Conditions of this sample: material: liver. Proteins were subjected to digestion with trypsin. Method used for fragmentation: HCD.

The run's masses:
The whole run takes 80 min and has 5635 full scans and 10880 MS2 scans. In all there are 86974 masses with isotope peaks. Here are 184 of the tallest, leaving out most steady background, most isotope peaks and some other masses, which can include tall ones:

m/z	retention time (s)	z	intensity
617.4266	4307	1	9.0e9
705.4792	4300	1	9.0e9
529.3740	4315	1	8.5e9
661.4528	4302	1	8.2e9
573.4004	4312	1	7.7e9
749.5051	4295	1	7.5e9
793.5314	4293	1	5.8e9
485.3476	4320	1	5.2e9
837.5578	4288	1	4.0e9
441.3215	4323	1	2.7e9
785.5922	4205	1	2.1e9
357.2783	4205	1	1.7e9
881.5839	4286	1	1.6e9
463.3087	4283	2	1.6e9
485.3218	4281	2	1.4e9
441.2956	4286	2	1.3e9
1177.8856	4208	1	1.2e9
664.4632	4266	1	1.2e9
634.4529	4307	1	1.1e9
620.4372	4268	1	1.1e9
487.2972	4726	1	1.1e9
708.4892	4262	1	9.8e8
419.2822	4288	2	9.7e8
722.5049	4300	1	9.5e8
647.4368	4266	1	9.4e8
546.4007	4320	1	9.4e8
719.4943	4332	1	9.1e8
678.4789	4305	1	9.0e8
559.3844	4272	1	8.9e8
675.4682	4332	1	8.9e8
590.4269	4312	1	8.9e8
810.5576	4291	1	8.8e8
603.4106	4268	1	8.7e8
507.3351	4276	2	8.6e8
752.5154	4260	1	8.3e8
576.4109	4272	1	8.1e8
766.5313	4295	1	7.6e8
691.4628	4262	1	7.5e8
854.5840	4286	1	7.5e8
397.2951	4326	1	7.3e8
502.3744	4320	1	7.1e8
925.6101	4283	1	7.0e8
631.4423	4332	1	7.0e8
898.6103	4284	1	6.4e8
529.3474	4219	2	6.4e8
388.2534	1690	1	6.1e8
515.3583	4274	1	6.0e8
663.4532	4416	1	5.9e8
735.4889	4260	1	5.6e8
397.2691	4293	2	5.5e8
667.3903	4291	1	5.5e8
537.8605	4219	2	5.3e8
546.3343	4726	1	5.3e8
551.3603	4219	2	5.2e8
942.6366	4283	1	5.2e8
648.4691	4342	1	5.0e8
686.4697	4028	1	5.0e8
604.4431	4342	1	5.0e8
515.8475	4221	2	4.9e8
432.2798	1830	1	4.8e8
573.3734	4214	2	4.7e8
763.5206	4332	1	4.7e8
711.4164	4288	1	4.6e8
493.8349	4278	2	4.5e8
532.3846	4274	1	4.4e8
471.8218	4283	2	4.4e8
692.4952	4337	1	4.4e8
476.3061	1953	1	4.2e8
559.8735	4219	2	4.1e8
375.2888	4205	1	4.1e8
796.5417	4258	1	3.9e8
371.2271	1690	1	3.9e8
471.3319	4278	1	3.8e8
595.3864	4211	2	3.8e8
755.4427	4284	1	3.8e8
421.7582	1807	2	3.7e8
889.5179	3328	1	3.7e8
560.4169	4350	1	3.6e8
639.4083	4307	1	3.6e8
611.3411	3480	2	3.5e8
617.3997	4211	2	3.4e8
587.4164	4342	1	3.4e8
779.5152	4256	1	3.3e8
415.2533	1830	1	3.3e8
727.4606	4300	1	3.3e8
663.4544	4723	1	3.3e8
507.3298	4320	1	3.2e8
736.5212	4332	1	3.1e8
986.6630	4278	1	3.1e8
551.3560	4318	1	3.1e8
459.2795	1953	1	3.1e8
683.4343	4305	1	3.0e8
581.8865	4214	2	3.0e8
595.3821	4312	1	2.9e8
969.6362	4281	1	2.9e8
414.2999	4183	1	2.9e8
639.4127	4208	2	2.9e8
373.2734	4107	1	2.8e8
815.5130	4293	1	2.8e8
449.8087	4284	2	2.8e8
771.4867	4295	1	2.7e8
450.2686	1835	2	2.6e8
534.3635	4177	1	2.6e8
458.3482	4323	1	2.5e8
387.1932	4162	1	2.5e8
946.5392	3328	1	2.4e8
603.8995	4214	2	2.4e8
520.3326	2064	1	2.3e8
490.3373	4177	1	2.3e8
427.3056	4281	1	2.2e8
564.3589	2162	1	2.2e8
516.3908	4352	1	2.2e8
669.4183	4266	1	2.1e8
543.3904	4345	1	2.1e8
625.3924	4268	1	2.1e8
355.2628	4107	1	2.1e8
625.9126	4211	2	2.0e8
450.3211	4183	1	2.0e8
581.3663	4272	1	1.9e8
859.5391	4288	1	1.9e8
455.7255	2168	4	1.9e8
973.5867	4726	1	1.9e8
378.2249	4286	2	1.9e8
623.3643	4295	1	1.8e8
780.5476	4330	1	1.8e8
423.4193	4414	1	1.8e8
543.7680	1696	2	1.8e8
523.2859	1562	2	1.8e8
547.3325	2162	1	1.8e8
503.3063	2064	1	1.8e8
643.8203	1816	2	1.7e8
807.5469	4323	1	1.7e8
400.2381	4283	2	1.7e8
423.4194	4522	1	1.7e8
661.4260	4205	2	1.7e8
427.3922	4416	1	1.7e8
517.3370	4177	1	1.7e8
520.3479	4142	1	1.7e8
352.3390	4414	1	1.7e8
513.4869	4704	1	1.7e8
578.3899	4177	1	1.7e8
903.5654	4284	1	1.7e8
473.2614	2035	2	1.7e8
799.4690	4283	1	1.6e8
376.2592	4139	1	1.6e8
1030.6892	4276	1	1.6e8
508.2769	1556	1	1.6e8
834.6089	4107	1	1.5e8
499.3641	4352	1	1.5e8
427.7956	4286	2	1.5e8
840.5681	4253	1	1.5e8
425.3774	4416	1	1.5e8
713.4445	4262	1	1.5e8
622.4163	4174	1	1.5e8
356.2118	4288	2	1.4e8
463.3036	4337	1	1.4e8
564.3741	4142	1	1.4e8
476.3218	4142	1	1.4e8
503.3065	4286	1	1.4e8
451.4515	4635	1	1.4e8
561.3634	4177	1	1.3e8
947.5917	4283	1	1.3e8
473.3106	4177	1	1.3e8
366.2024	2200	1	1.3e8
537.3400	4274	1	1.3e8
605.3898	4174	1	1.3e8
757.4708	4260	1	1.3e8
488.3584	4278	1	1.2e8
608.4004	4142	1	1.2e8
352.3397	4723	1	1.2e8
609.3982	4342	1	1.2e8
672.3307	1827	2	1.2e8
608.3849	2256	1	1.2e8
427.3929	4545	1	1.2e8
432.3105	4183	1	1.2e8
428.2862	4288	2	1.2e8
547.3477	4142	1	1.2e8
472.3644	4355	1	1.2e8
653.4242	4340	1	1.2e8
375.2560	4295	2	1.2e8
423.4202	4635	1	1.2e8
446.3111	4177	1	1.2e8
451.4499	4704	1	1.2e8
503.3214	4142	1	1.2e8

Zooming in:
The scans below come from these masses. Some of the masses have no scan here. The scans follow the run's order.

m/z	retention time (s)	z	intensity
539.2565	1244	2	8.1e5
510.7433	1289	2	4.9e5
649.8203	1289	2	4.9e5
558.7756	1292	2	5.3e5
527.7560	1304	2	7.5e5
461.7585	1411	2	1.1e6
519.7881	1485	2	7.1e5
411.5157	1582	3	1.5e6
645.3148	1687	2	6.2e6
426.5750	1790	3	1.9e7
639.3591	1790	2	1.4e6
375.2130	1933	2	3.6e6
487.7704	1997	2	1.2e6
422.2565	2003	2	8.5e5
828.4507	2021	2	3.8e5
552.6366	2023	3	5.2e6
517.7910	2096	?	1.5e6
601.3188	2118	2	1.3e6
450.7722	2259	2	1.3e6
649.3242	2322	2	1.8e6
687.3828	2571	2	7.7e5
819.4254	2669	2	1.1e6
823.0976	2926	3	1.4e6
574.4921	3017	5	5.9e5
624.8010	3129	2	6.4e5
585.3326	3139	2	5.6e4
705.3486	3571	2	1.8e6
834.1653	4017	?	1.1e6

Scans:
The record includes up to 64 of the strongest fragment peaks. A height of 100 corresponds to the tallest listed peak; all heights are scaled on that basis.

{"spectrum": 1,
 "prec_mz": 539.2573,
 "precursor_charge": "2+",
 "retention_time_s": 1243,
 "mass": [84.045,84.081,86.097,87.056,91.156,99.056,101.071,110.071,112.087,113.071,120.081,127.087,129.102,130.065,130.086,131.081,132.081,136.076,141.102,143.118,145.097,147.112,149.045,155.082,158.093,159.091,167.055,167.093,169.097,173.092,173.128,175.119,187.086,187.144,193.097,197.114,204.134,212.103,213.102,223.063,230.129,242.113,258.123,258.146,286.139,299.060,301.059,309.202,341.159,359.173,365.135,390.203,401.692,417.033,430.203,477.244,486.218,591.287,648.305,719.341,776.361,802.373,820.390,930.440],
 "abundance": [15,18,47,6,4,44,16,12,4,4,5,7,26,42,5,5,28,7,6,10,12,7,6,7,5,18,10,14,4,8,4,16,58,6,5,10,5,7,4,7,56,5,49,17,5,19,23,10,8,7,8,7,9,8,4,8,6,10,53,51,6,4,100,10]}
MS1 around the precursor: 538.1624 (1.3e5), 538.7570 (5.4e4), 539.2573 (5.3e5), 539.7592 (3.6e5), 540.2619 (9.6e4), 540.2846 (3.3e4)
Proposed sequence: AWTAGNSNTR (99%)
Ions assigned: 87.056 N immonium, 112.087 R-NH3 immonium, 145.097 internal-TA-CO, 155.082 internal-TA-H2O, 158.093 y1-NH3, 159.091 W immonium, 173.092 internal-TA, 175.119 y1, 230.129 a2, 258.123 b2, 341.159 b3-H2O, 359.173 b3, 390.203 y3, 401.692 y8-H2O++, 430.203 b4, 477.244 y4, 591.287 y5, 648.305 y6, 719.341 y7, 802.373 y8-H2O, 820.390 y8

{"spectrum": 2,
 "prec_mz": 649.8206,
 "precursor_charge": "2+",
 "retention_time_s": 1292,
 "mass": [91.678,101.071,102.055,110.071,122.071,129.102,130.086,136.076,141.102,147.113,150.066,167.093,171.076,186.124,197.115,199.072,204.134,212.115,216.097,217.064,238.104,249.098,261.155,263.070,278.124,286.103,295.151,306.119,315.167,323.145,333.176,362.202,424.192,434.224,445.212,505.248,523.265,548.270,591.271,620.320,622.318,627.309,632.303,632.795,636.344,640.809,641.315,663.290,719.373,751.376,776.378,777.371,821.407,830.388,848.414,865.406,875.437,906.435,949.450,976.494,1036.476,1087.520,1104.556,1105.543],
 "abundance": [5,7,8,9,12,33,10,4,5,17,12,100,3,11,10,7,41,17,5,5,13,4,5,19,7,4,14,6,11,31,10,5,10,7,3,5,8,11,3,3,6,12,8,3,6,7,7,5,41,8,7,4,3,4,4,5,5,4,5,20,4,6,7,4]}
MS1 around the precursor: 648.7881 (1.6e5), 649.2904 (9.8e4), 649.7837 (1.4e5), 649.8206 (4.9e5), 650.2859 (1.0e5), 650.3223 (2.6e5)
Proposed sequence: (+57.02)-HQTVLDNTEGK (70%) or H(+57.02)QTVLDNTEGK (20%)
Ions assigned for the leading candidate: 101.071 Q immonium, 102.055 E immonium, 110.071 H immonium, 129.102 y1-H2O, 130.086 y1-NH3, 147.113 y1, 167.093 a1, 186.124 y2-H2O, 204.134 y2, 216.097 internal-NT, 295.151 a2, 306.119 b2-NH3, 315.167 y3-H2O, 323.145 b2, 333.176 y3, 424.192 b3, 434.224 y4, 505.248 b4-H2O, 523.265 b4, 548.270 y5, 636.344 b5, 640.809 parent-H2O++, 641.315 parent-NH3++, 663.290 y6, 751.376 b6, 776.378 y7, 865.406 b7, 875.437 y8, 949.450 b8-NH3, 976.494 y9, 1087.520 y10-NH3, 1104.556 y10

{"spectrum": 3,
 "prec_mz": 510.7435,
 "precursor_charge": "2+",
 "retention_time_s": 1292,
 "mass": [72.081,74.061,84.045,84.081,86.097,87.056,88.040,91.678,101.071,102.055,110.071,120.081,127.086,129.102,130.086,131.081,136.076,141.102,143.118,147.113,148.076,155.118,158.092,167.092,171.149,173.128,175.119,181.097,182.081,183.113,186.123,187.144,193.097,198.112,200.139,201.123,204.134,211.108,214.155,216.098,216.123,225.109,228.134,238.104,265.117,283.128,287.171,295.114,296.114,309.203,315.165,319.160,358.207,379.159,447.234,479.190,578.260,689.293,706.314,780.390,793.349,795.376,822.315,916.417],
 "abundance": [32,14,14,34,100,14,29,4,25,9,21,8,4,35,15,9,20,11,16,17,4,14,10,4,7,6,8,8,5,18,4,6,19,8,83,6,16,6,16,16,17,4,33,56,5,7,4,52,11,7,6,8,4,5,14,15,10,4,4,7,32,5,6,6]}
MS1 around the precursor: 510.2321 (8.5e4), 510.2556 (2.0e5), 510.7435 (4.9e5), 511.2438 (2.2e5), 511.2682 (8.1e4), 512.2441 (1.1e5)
Proposed sequence: NLSQVC(+57.02)DGK (99%)
Ions assigned: 72.081 V immonium, 84.045 Q-NH3 immonium, 84.081 K-NH3 immonium, 86.097 L/I immonium, 87.056 a1, 88.040 D immonium, 101.071 Q immonium, 129.102 y1-H2O, 130.086 y1-NH3, 147.113 y1, 186.123 y2-H2O, 200.139 a2, 204.134 y2, 211.108 b2-NH3, 228.134 b2, 287.171 a3, 315.165 b3, 319.160 y3, 479.190 y4, 578.260 y5, 689.293 y6-NH3, 706.314 y6, 793.349 y7

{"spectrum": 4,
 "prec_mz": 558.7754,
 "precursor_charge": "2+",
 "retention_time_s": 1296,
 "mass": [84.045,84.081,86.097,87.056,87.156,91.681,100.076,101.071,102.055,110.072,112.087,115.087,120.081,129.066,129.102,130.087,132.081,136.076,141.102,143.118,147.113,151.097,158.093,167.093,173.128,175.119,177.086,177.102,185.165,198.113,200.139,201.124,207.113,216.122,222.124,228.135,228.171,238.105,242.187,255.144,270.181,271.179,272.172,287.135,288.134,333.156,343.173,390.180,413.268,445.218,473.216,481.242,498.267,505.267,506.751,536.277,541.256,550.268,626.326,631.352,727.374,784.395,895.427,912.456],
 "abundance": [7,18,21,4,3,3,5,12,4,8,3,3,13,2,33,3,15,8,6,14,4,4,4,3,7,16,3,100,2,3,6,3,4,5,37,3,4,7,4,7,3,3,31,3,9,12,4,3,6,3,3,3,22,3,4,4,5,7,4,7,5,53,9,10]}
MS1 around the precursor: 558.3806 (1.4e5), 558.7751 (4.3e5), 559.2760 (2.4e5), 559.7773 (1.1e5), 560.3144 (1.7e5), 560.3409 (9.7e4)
Proposed sequence: (+57.02)-FQGTQPEPR (90%)
Ions assigned: 84.045 E-H2O immonium, 101.071 Q immonium, 102.055 E immonium, 112.087 R-NH3 immonium, 120.081 F immonium, 158.093 y1-NH3, 175.119 y1, 177.102 a1, 255.144 y2-NH3, 272.172 y2, 287.135 internal-QGT, 333.156 b2, 390.180 b3, 473.216 b4-H2O, 481.242 y4-NH3, 498.267 y4, 626.326 y5, 727.374 y6, 784.395 y7, 895.427 y8-NH3, 912.456 y8

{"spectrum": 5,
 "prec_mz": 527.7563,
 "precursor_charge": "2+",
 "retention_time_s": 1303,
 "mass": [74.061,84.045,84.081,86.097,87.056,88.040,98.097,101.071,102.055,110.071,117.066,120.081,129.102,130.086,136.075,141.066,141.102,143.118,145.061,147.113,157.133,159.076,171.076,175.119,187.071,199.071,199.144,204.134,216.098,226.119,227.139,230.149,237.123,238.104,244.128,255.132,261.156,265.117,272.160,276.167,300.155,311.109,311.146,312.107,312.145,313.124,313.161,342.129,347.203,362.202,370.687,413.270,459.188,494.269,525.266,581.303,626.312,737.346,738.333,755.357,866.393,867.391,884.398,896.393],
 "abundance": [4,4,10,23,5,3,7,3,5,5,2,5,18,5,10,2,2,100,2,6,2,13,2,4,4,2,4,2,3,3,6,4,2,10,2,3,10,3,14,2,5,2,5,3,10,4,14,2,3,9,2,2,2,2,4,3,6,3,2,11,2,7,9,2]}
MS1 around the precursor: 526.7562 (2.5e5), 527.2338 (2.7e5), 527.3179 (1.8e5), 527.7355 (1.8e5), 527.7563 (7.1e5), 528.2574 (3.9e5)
Proposed sequence: (+57.02)-LEETYTNK (85%)
Ions assigned: 74.061 T immonium, 84.045 E-H2O immonium, 84.081 K-NH3 immonium, 86.097 L/I immonium, 87.056 N immonium, 102.055 E immonium, 129.102 y1-H2O, 130.086 y1-NH3, 136.075 Y immonium, 143.118 a1, 147.113 y1, 216.098 internal-TN, 237.123 internal-TY-CO, 244.128 y2-NH3, 261.156 y2, 265.117 internal-TY, 272.160 a2, 300.155 b2, 362.202 y3, 525.266 y4, 626.312 y5, 737.346 y6-H2O, 738.333 y6-NH3, 755.357 y6, 866.393 y7-H2O, 884.398 y7

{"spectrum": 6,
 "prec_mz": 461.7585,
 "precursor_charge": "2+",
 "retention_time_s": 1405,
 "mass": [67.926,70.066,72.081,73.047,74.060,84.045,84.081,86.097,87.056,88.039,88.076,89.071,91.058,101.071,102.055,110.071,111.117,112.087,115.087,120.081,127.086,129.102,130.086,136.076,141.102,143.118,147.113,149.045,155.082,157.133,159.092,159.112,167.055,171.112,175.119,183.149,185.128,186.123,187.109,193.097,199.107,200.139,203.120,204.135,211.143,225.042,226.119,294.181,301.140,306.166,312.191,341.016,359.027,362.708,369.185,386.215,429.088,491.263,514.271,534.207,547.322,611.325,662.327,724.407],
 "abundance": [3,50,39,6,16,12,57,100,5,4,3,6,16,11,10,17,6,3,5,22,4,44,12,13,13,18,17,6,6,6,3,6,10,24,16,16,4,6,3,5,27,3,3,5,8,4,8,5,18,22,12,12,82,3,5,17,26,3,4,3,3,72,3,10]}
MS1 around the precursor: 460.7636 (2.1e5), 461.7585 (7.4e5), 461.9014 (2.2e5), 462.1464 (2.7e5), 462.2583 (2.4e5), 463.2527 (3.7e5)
Proposed sequence: TPLPQPNR (98%)
Ions assigned: 70.066 P immonium, 74.060 a1, 84.045 Q-NH3 immonium, 86.097 L/I immonium, 87.056 N immonium, 101.071 Q immonium, 112.087 R-NH3 immonium, 171.112 a2, 175.119 y1, 199.107 b2, 294.181 b3-H2O, 306.166 y5++, 312.191 b3, 362.708 y6++, 369.185 y3-NH3, 386.215 y3, 514.271 y4, 611.325 y5, 724.407 y6

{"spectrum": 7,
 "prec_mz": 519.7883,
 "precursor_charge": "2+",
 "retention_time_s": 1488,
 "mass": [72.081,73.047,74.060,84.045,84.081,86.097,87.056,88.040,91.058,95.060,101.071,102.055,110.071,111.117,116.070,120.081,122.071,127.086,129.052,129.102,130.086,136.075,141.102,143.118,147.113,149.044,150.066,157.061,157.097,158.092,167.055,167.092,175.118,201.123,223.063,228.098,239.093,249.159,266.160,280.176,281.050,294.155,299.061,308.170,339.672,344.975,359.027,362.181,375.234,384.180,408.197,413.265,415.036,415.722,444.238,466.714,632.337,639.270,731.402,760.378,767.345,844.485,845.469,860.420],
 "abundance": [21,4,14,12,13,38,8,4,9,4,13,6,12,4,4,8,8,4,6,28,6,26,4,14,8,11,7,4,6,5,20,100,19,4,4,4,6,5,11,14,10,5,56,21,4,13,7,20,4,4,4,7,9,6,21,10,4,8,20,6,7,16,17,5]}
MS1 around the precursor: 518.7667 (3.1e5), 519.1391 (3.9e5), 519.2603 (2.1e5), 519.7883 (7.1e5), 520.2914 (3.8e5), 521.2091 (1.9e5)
Proposed sequence: (+57.02)-HLVQESLR (35%) or H(+57.02)LVQESLR (35%)
Ions assigned for the leading candidate: 72.081 V immonium, 84.045 E-H2O immonium, 86.097 L/I immonium, 101.071 Q immonium, 102.055 E immonium, 110.071 H immonium, 158.092 y1-NH3, 167.092 a1, 175.118 y1, 280.176 a2, 308.170 b2, 375.234 y3, 632.337 y5, 731.402 y6, 844.485 y7

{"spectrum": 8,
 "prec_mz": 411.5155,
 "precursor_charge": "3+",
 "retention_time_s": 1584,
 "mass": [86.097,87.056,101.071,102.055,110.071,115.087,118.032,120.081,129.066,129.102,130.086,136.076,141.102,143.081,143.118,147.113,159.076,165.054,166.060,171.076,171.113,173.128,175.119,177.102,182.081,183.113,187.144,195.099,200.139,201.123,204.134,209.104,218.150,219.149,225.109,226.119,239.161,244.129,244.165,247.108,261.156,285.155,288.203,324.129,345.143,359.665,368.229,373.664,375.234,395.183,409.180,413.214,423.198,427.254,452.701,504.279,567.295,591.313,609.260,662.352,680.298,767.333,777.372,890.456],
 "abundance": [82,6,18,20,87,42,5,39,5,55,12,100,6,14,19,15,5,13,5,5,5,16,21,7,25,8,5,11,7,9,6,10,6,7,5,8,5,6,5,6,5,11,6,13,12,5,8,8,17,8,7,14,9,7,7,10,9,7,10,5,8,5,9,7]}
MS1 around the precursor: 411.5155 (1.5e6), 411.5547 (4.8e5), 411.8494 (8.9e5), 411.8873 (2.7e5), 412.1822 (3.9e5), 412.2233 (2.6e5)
Proposed sequence: AADAHVDAHYY (85%)
Ions assigned: 110.071 H immonium, 115.087 a2, 136.076 Y immonium, 143.081 b2, 182.081 y1, 324.129 internal-DAH, 345.143 y2, 423.198 internal-DAHV, 452.701 y7++, 680.298 b7, 767.333 y6

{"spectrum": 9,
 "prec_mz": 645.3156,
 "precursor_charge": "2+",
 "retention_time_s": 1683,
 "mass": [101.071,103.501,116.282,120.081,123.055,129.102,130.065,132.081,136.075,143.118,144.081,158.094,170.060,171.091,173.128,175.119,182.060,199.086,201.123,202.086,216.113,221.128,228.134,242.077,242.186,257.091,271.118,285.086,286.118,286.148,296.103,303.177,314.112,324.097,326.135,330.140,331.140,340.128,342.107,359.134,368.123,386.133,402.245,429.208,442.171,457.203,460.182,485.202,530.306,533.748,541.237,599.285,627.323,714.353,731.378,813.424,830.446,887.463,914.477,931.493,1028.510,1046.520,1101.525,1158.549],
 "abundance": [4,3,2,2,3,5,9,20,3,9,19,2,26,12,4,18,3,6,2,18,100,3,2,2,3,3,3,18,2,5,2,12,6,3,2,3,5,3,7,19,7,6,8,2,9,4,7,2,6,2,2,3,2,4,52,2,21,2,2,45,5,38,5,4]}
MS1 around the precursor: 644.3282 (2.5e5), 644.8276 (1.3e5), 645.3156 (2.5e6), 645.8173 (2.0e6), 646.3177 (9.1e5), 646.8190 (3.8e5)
Proposed sequence: (+57.02)-WDTVSNQVQR (85%)
Ions assigned: 101.071 Q immonium, 158.094 y1-NH3, 173.128 internal-TV-CO, 175.119 y1, 201.123 internal-TV, 216.113 a1, 228.134 internal-QV, 286.148 y2-NH3, 303.177 y2, 330.140 internal-SNQ, 331.140 a2, 359.134 b2, 402.245 y3, 429.208 internal-VSNQ, 442.171 b3-H2O, 460.182 b3, 530.306 y4, 541.237 b4-H2O, 627.323 y5-NH3, 714.353 y6-NH3, 731.378 y6, 813.424 y7-NH3, 830.446 y7, 931.493 y8, 1028.510 y9-H2O, 1046.520 y9

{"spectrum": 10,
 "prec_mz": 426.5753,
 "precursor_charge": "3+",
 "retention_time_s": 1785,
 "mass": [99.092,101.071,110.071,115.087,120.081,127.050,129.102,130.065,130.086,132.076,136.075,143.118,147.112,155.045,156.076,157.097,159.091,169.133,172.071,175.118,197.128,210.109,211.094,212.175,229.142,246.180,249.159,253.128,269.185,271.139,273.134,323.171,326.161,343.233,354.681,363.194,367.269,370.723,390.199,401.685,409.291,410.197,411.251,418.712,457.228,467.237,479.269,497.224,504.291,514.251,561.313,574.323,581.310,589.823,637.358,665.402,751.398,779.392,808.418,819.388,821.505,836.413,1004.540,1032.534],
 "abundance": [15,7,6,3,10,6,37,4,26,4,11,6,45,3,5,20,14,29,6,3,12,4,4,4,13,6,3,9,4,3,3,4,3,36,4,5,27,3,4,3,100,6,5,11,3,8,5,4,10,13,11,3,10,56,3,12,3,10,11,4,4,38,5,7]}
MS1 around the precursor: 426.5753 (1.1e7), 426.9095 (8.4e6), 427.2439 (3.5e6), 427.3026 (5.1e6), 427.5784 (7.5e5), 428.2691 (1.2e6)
Proposed sequence: VGNWRPPQPVK (99%)
Ions assigned: 101.071 Q immonium, 129.102 a2, 130.086 y1-NH3, 147.112 y1, 157.097 b2, 159.091 W immonium, 169.133 internal-PV-CO, 172.071 internal-GN, 197.128 internal-PV, 246.180 y2, 253.128 b3-H2O, 271.139 b3, 323.171 internal-PPQ, 343.233 y3, 411.251 y7++, 457.228 internal-NWR, 479.269 internal-RPPQ, 504.291 y8++, 514.251 internal-GNWR, 561.313 y9++, 581.310 y10-NH3++, 589.823 y10++, 665.402 y6, 821.505 y7, 1004.540 a9, 1032.534 b9

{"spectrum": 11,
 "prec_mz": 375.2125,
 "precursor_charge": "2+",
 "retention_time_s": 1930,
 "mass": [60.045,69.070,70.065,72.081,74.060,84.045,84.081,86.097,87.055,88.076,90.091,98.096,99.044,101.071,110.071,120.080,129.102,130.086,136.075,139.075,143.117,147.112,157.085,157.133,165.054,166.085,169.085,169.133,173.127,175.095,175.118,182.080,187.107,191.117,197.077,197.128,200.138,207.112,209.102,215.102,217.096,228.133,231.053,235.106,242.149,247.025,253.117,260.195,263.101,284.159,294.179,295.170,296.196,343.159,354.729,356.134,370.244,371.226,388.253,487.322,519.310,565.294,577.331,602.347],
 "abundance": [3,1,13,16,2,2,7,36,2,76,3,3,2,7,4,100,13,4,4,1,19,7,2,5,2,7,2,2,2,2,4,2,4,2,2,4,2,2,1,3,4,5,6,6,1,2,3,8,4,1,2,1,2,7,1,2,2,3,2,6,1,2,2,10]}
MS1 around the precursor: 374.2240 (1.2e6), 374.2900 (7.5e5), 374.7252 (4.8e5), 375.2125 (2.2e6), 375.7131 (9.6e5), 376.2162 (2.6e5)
Proposed sequence: IAGDVFK (60%) or FSSAPIK (5%)
Ions assigned for the leading candidate: 72.081 V immonium, 84.081 K-NH3 immonium, 86.097 L/I immonium, 120.080 F immonium, 129.102 y1-H2O, 130.086 y1-NH3, 147.112 y1, 157.133 a2, 242.149 b3, 294.179 y2, 343.159 internal-AGDV, 565.294 y5

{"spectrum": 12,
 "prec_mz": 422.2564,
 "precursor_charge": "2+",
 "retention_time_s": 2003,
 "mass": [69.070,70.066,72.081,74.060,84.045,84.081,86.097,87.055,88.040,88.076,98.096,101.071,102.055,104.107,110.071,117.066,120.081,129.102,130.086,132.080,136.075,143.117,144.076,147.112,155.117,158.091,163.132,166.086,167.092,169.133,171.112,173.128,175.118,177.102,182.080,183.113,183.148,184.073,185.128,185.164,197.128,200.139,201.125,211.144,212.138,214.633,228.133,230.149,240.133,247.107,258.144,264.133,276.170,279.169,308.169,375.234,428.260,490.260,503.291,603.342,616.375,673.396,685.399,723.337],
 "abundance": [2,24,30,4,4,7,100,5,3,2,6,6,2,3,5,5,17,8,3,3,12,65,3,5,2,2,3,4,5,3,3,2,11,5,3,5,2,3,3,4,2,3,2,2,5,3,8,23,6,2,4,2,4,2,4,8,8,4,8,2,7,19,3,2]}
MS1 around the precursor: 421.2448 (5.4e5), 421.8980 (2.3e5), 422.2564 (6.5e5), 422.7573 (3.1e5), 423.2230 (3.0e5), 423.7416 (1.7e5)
Proposed sequence: (+57.02)-LGLQSLR (85%)
Ions assigned: 84.045 Q-NH3 immonium, 86.097 L/I immonium, 101.071 Q immonium, 143.117 a1, 158.091 y1-NH3, 171.112 b1, 175.118 y1, 200.139 a2, 228.133 b2, 375.234 y3, 503.291 y4, 616.375 y5, 673.396 y6

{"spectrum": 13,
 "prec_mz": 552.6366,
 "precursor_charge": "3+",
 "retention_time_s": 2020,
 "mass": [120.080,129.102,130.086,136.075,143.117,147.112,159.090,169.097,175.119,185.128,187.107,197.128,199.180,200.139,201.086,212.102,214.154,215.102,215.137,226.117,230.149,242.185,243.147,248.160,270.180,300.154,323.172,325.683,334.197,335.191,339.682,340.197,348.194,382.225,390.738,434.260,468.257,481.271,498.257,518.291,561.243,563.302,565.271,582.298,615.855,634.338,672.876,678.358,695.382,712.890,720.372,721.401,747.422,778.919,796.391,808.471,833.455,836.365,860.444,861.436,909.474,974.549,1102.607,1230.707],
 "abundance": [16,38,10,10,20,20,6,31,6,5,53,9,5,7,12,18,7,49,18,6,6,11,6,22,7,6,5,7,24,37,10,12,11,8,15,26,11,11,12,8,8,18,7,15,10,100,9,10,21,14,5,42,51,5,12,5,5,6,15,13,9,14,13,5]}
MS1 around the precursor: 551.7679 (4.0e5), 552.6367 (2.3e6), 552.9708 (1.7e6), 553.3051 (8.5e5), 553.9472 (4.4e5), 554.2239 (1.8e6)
Proposed sequence: VDPNKQNLIAEVSTK (99%)
Ions assigned: 129.102 y1-H2O, 130.086 y1-NH3, 147.112 y1, 185.128 internal-IA, 187.107 a2, 201.086 internal-AE, 212.102 internal-PN, 215.102 b2, 230.149 y2-H2O, 243.147 internal-NK, 248.160 y2, 300.154 internal-AEV, 335.191 y3, 340.197 internal-PNK, 434.260 y4, 468.257 internal-PNKQ, 481.271 y13+++, 563.302 y5, 582.298 internal-PNKQN, 615.855 y11++, 634.338 y6, 672.876 y12++, 695.382 internal-PNKQNL, 712.890 y13-NH3++, 721.401 y13++, 747.422 y7, 778.919 y14++, 796.391 b7, 909.474 b8, 974.549 y9, 1102.607 y10, 1230.707 y11

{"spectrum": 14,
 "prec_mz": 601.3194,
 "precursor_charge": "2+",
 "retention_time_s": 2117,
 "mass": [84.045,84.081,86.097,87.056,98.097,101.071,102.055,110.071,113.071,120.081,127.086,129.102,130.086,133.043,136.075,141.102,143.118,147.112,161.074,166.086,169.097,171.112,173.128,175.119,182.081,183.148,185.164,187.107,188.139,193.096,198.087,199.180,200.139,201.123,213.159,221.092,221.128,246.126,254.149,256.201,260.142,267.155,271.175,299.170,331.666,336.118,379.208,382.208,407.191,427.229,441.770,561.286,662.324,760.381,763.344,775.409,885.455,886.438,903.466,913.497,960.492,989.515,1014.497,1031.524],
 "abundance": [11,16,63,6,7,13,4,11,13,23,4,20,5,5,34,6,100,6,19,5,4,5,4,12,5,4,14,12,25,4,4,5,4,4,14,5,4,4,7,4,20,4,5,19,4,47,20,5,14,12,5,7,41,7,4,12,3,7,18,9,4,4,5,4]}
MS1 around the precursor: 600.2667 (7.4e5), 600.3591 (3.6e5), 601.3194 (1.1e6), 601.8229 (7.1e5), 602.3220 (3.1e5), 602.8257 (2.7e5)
Proposed sequence: (+57.02)-LQQLPADFGR (90%)
Ions assigned: 84.045 Q-NH3 immonium, 86.097 L/I immonium, 101.071 Q immonium, 120.081 F immonium, 141.102 internal-PA-CO, 143.118 a1, 169.097 internal-PA, 171.112 b1, 175.119 y1, 271.175 a2, 299.170 b2, 331.666 y6++, 379.208 y3, 427.229 b3, 662.324 y6, 775.409 y7, 885.455 y8-H2O, 886.438 y8-NH3, 903.466 y8, 1014.497 y9-NH3, 1031.524 y9

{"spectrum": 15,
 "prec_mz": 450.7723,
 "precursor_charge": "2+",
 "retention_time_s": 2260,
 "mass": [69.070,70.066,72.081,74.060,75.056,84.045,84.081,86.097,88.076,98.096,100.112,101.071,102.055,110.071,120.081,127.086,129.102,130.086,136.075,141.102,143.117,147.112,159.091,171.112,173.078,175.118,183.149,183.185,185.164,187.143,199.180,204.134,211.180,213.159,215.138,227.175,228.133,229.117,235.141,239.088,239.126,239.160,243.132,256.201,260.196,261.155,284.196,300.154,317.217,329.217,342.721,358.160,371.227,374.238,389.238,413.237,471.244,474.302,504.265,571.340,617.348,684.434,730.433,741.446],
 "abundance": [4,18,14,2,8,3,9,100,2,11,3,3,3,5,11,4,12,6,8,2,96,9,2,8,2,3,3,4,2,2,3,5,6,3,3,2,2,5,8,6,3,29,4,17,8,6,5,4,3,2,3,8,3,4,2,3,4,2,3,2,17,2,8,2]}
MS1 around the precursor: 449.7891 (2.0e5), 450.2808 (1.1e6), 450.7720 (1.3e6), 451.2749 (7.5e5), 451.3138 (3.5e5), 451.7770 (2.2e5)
Proposed sequence: (+57.02)-IILDELK (85%)
Ions assigned: 84.045 E-H2O immonium, 84.081 K-NH3 immonium, 86.097 L/I immonium, 102.055 E immonium, 129.102 y1-H2O, 130.086 y1-NH3, 143.117 a1, 147.112 y1, 171.112 b1, 199.180 internal-IL-CO, 215.138 internal-EL-CO, 227.175 internal-IL, 229.117 internal-LD, 243.132 internal-EL, 256.201 a2, 260.196 y2, 284.196 b2, 358.160 internal-LDE, 371.227 y3-H2O, 389.238 y3, 471.244 internal-ILDE, 504.265 y4, 617.348 y5, 730.433 y6

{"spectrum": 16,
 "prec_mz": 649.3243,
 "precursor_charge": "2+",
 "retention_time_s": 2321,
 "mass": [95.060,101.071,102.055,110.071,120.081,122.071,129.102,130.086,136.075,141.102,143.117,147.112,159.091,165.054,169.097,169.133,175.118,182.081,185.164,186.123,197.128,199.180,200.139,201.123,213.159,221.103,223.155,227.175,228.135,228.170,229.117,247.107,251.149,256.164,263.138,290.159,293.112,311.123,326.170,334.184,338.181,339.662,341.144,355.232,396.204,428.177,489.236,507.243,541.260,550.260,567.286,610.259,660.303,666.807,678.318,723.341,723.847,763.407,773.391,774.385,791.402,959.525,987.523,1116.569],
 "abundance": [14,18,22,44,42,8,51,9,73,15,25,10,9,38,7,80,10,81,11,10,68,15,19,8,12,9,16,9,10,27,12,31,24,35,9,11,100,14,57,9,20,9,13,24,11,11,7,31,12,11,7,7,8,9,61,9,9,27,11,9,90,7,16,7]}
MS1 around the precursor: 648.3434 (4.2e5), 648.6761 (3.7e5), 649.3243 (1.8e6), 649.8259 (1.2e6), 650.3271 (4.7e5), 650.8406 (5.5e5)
Proposed sequence: HISPDQLPVEY (99%)
Ions assigned: 101.071 Q immonium, 102.055 E immonium, 110.071 H immonium, 136.075 Y immonium, 169.133 internal-PV-CO, 182.081 y1, 197.128 internal-PV, 201.123 internal-IS, 223.155 a2, 229.117 internal-VE, 251.149 b2, 293.112 y2-H2O, 311.123 y2, 326.170 internal-PVE, 338.181 b3, 339.662 b6++, 341.144 internal-PDQ, 396.204 b7++, 428.177 internal-SPDQ, 489.236 y4-H2O, 507.243 y4, 550.260 b5, 660.303 b6-H2O, 678.318 b6, 763.407 a7, 773.391 b7-H2O, 791.402 b7, 959.525 a9, 987.523 b9, 1116.569 b10

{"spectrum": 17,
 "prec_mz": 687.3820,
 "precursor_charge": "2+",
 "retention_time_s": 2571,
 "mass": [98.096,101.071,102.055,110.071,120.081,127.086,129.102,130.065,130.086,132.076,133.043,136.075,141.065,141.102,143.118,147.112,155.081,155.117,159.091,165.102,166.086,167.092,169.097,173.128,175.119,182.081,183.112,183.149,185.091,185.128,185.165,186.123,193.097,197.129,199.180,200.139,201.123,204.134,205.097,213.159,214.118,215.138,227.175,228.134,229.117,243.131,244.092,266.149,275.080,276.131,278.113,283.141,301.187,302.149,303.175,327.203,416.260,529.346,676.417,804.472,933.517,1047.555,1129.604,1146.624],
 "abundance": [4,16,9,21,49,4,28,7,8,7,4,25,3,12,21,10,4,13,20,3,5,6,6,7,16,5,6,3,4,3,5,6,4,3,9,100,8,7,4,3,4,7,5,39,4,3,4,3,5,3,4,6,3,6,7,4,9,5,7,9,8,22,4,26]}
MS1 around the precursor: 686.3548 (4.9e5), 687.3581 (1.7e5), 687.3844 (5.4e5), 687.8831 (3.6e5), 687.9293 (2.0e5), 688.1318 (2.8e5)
Proposed sequence: (+57.02)-GIVNEQFLLQR (65%)
Ions assigned: 101.071 Q immonium, 102.055 E immonium, 120.081 F immonium, 175.119 y1, 185.165 internal-IV-CO, 186.123 internal-VN-CO, 199.180 internal-LL-CO, 200.139 a2, 213.159 internal-IV, 214.118 internal-VN, 227.175 internal-LL, 228.134 b2, 244.092 internal-NE, 276.131 internal-QF, 303.175 y2, 327.203 b3, 416.260 y3, 529.346 y4, 676.417 y5, 804.472 y6, 933.517 y7, 1047.555 y8, 1129.604 y9-NH3, 1146.624 y9

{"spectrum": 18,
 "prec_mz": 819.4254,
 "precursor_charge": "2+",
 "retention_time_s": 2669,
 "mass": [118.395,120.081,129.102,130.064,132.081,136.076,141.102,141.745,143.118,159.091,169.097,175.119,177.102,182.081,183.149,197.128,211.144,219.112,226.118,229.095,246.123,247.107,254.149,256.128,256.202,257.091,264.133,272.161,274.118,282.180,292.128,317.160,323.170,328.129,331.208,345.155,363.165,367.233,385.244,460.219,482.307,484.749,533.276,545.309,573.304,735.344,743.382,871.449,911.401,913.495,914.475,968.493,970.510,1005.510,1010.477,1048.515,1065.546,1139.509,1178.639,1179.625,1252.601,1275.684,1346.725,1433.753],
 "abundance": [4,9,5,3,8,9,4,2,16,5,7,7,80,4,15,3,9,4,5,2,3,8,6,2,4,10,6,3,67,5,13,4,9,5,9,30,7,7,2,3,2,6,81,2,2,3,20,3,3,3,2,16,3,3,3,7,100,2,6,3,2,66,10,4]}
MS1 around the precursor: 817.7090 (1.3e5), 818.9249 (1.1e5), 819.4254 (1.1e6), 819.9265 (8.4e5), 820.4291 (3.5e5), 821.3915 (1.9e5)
Proposed sequence: (+57.02)-FSAPLPPQPWEGVR (85%)
Ions assigned: 120.081 F immonium, 141.102 internal-AP-CO, 159.091 W immonium, 169.097 internal-AP, 175.119 y1, 177.102 a1, 183.149 internal-PL-CO, 211.144 internal-PL, 226.118 internal-PQ, 256.128 internal-SAP, 264.133 a2, 274.118 b2-H2O, 282.180 internal-APL, 292.128 b2, 323.170 internal-PPQ, 331.208 y3, 345.155 b3-H2O, 363.165 b3, 460.219 b4, 484.749 y8++, 533.276 y9++, 545.309 a5, 573.304 b5, 735.344 internal-PPQPWE, 743.382 y6, 871.449 y7, 968.493 y8, 1048.515 y9-NH3, 1065.546 y9, 1178.639 y10, 1275.684 y11, 1346.725 y12, 1433.753 y13

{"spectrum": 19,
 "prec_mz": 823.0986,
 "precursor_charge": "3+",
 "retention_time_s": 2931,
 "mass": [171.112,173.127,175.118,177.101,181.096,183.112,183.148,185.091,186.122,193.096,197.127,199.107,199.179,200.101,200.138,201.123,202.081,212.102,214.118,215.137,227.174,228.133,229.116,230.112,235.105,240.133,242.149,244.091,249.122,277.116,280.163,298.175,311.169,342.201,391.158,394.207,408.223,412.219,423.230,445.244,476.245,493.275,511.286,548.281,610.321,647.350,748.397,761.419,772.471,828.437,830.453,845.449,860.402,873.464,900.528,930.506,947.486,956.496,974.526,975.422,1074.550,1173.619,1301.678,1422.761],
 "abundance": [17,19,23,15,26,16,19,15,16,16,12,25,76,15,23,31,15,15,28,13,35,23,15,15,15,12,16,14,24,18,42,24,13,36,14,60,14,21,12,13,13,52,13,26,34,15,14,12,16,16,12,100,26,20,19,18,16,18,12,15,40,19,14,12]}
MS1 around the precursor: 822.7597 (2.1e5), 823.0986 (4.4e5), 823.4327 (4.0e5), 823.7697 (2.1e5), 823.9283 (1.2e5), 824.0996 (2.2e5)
Proposed sequence: FENAFLSHVISQH(+57.02)QSLLGNIR (35%)
Ions assigned: 175.118 y1, 249.122 a2, 277.116 b2, 391.158 b3, 761.419 y13++, 772.471 y7, 873.464 y15++, 900.528 y8, 1422.761 y12

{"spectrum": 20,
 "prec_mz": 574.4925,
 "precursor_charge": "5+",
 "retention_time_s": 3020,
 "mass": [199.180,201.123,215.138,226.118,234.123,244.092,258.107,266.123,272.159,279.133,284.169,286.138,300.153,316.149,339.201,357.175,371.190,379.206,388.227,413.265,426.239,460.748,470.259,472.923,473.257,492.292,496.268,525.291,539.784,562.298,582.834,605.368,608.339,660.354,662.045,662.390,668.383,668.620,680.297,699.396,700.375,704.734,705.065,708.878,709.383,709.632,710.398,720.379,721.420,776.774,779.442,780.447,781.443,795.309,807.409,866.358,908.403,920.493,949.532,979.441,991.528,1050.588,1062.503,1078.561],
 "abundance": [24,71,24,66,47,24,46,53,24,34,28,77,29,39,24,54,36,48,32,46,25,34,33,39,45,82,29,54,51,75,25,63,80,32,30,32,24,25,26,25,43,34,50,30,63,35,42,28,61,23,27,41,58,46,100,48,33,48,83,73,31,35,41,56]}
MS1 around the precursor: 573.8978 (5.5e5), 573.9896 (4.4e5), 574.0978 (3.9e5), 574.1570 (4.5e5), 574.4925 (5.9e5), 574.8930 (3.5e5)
Proposed sequence: DGTTRTTSLELFM(+15.99)YLNEVAGKHGVGR (90%)
Ions assigned: 388.227 y4, 496.268 y10-H2O++, 525.291 y5, 562.298 y11++, 700.375 y13++, 710.398 y7, 781.443 y8, 991.528 y10-H2O, 1062.503 b10

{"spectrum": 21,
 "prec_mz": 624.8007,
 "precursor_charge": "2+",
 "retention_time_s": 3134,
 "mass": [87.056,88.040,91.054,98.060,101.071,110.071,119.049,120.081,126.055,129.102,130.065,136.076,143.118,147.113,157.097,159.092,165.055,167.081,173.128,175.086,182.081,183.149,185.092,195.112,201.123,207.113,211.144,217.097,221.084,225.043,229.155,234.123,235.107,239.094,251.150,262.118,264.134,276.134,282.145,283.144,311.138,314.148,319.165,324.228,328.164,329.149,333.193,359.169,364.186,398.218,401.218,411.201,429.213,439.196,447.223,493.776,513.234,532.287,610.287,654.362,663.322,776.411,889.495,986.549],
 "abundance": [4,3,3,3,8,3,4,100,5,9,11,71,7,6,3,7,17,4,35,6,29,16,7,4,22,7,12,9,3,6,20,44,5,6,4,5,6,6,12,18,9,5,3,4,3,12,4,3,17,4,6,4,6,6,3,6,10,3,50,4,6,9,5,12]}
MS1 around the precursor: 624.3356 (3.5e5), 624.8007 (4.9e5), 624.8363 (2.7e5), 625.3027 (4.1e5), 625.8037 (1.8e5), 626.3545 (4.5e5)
Proposed sequence: SIYFQPPSFY (99%)
Ions assigned: 101.071 Q immonium, 120.081 F immonium, 136.076 Y immonium, 157.097 internal-PS-CO, 167.081 internal-PS-H2O, 173.128 a2, 182.081 y1, 185.092 internal-PS, 195.112 internal-PP, 201.123 b2, 207.113 internal-SF-CO, 217.097 internal-SF-H2O, 235.107 internal-SF, 264.134 internal-PPS-H2O, 276.134 internal-FQ, 282.145 internal-PPS, 311.138 y2-H2O, 329.149 y2, 364.186 b3, 429.213 internal-PPSF, 439.196 internal-YFQ, 513.234 y4, 610.287 y5

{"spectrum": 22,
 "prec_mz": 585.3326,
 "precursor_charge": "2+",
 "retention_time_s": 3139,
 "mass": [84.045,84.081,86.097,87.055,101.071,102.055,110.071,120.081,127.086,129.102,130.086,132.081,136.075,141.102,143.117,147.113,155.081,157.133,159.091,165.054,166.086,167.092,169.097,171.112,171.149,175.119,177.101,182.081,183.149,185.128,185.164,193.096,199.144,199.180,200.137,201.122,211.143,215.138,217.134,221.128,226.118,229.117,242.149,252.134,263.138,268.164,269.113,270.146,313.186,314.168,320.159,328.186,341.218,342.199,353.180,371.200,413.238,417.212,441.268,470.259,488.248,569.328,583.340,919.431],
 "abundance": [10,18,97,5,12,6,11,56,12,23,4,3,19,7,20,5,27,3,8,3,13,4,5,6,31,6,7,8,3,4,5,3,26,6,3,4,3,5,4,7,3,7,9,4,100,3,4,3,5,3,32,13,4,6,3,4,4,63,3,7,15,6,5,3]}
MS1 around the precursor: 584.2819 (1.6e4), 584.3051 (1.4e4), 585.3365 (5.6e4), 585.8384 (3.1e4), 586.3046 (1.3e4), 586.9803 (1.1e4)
Proposed sequence: VVELAGLAPGPF (99%)
Ions assigned: 84.045 E-H2O immonium, 86.097 L/I immonium, 102.055 E immonium, 120.081 F immonium, 127.086 internal-PG-CO, 141.102 internal-AP-CO, 143.117 internal-GL-CO, 155.081 internal-PG, 157.133 internal-LA-CO, 166.086 y1, 169.097 internal-AP, 171.112 internal-GL, 171.149 a2, 185.128 internal-LA, 199.144 b2, 201.122 internal-VE-CO, 226.118 internal-APG, 229.117 internal-VE, 242.149 internal-LAG, 252.134 internal-PGP, 263.138 y2, 313.186 internal-AGLA, 314.168 internal-ELA, 320.159 y3, 328.186 b3, 342.199 internal-VEL, 413.238 internal-VELA, 417.212 y4, 441.268 b4, 488.248 y5, 569.328 b6

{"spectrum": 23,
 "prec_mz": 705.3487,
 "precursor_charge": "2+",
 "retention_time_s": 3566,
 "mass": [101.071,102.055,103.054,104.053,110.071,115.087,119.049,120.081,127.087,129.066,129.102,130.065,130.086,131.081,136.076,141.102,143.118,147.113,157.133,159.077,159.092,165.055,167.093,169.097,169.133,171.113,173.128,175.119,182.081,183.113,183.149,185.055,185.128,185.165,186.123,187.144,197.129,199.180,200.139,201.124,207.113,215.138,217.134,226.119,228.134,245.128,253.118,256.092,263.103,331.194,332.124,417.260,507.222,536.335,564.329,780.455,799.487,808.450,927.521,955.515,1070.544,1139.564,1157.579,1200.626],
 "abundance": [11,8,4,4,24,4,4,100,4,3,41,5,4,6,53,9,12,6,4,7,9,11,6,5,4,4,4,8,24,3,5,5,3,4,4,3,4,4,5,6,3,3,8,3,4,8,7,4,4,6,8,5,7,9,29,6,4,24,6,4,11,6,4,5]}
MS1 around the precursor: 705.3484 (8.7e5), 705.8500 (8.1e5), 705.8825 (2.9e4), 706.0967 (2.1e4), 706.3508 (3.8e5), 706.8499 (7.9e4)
Proposed sequence: RFLFPFFDSAY (99%)
Ions assigned: 120.081 F immonium, 131.081 internal-SA-CO, 136.076 Y immonium, 159.077 internal-SA, 182.081 y1, 217.134 internal-FP-CO, 245.128 internal-FP, 253.118 y2, 263.103 internal-FD, 331.194 b5++, 417.260 b3, 507.222 internal-PFFD, 536.335 a4, 564.329 b4, 780.455 a6, 808.450 b6, 927.521 a7, 955.515 b7, 1070.544 b8, 1139.564 b9-H2O, 1157.579 b9

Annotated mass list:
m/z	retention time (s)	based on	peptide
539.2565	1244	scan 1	AWTAGNSNTR
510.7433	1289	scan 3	NLSQVC(+57.02)DGK
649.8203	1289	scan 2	(+57.02)-HQTVLDNTEGK (site uncertain)
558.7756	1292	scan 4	(+57.02)-FQGTQPEPR
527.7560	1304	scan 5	(+57.02)-LEETYTNK
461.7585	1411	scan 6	TPLPQPNR
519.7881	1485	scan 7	(+57.02)-HLVQESLR (only a guess)
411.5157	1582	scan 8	AADAHVDAHYY
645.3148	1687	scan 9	(+57.02)-WDTVSNQVQR
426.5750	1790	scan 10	VGNWRPPQPVK
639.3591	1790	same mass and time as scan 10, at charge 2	VGNWRPPQPVK
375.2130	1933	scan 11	IAGDVFK (uncertain)
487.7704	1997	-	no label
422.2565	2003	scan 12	(+57.02)-LGLQSLR
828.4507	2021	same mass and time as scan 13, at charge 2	VDPNKQNLIAEVSTK
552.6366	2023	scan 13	VDPNKQNLIAEVSTK
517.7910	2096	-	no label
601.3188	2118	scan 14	(+57.02)-LQQLPADFGR
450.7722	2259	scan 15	(+57.02)-IILDELK
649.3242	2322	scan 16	HISPDQLPVEY
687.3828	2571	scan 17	(+57.02)-GIVNEQFLLQR (uncertain)
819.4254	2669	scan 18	(+57.02)-FSAPLPPQPWEGVR
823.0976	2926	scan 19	FENAFLSHVISQH(+57.02)QSLLGNIR (only a guess)
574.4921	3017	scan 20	DGTTRTTSLELFM(+15.99)YLNEVAGKHGVGR
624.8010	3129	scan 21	SIYFQPPSFY
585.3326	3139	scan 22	VVELAGLAPGPF
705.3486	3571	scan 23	RFLFPFFDSAY
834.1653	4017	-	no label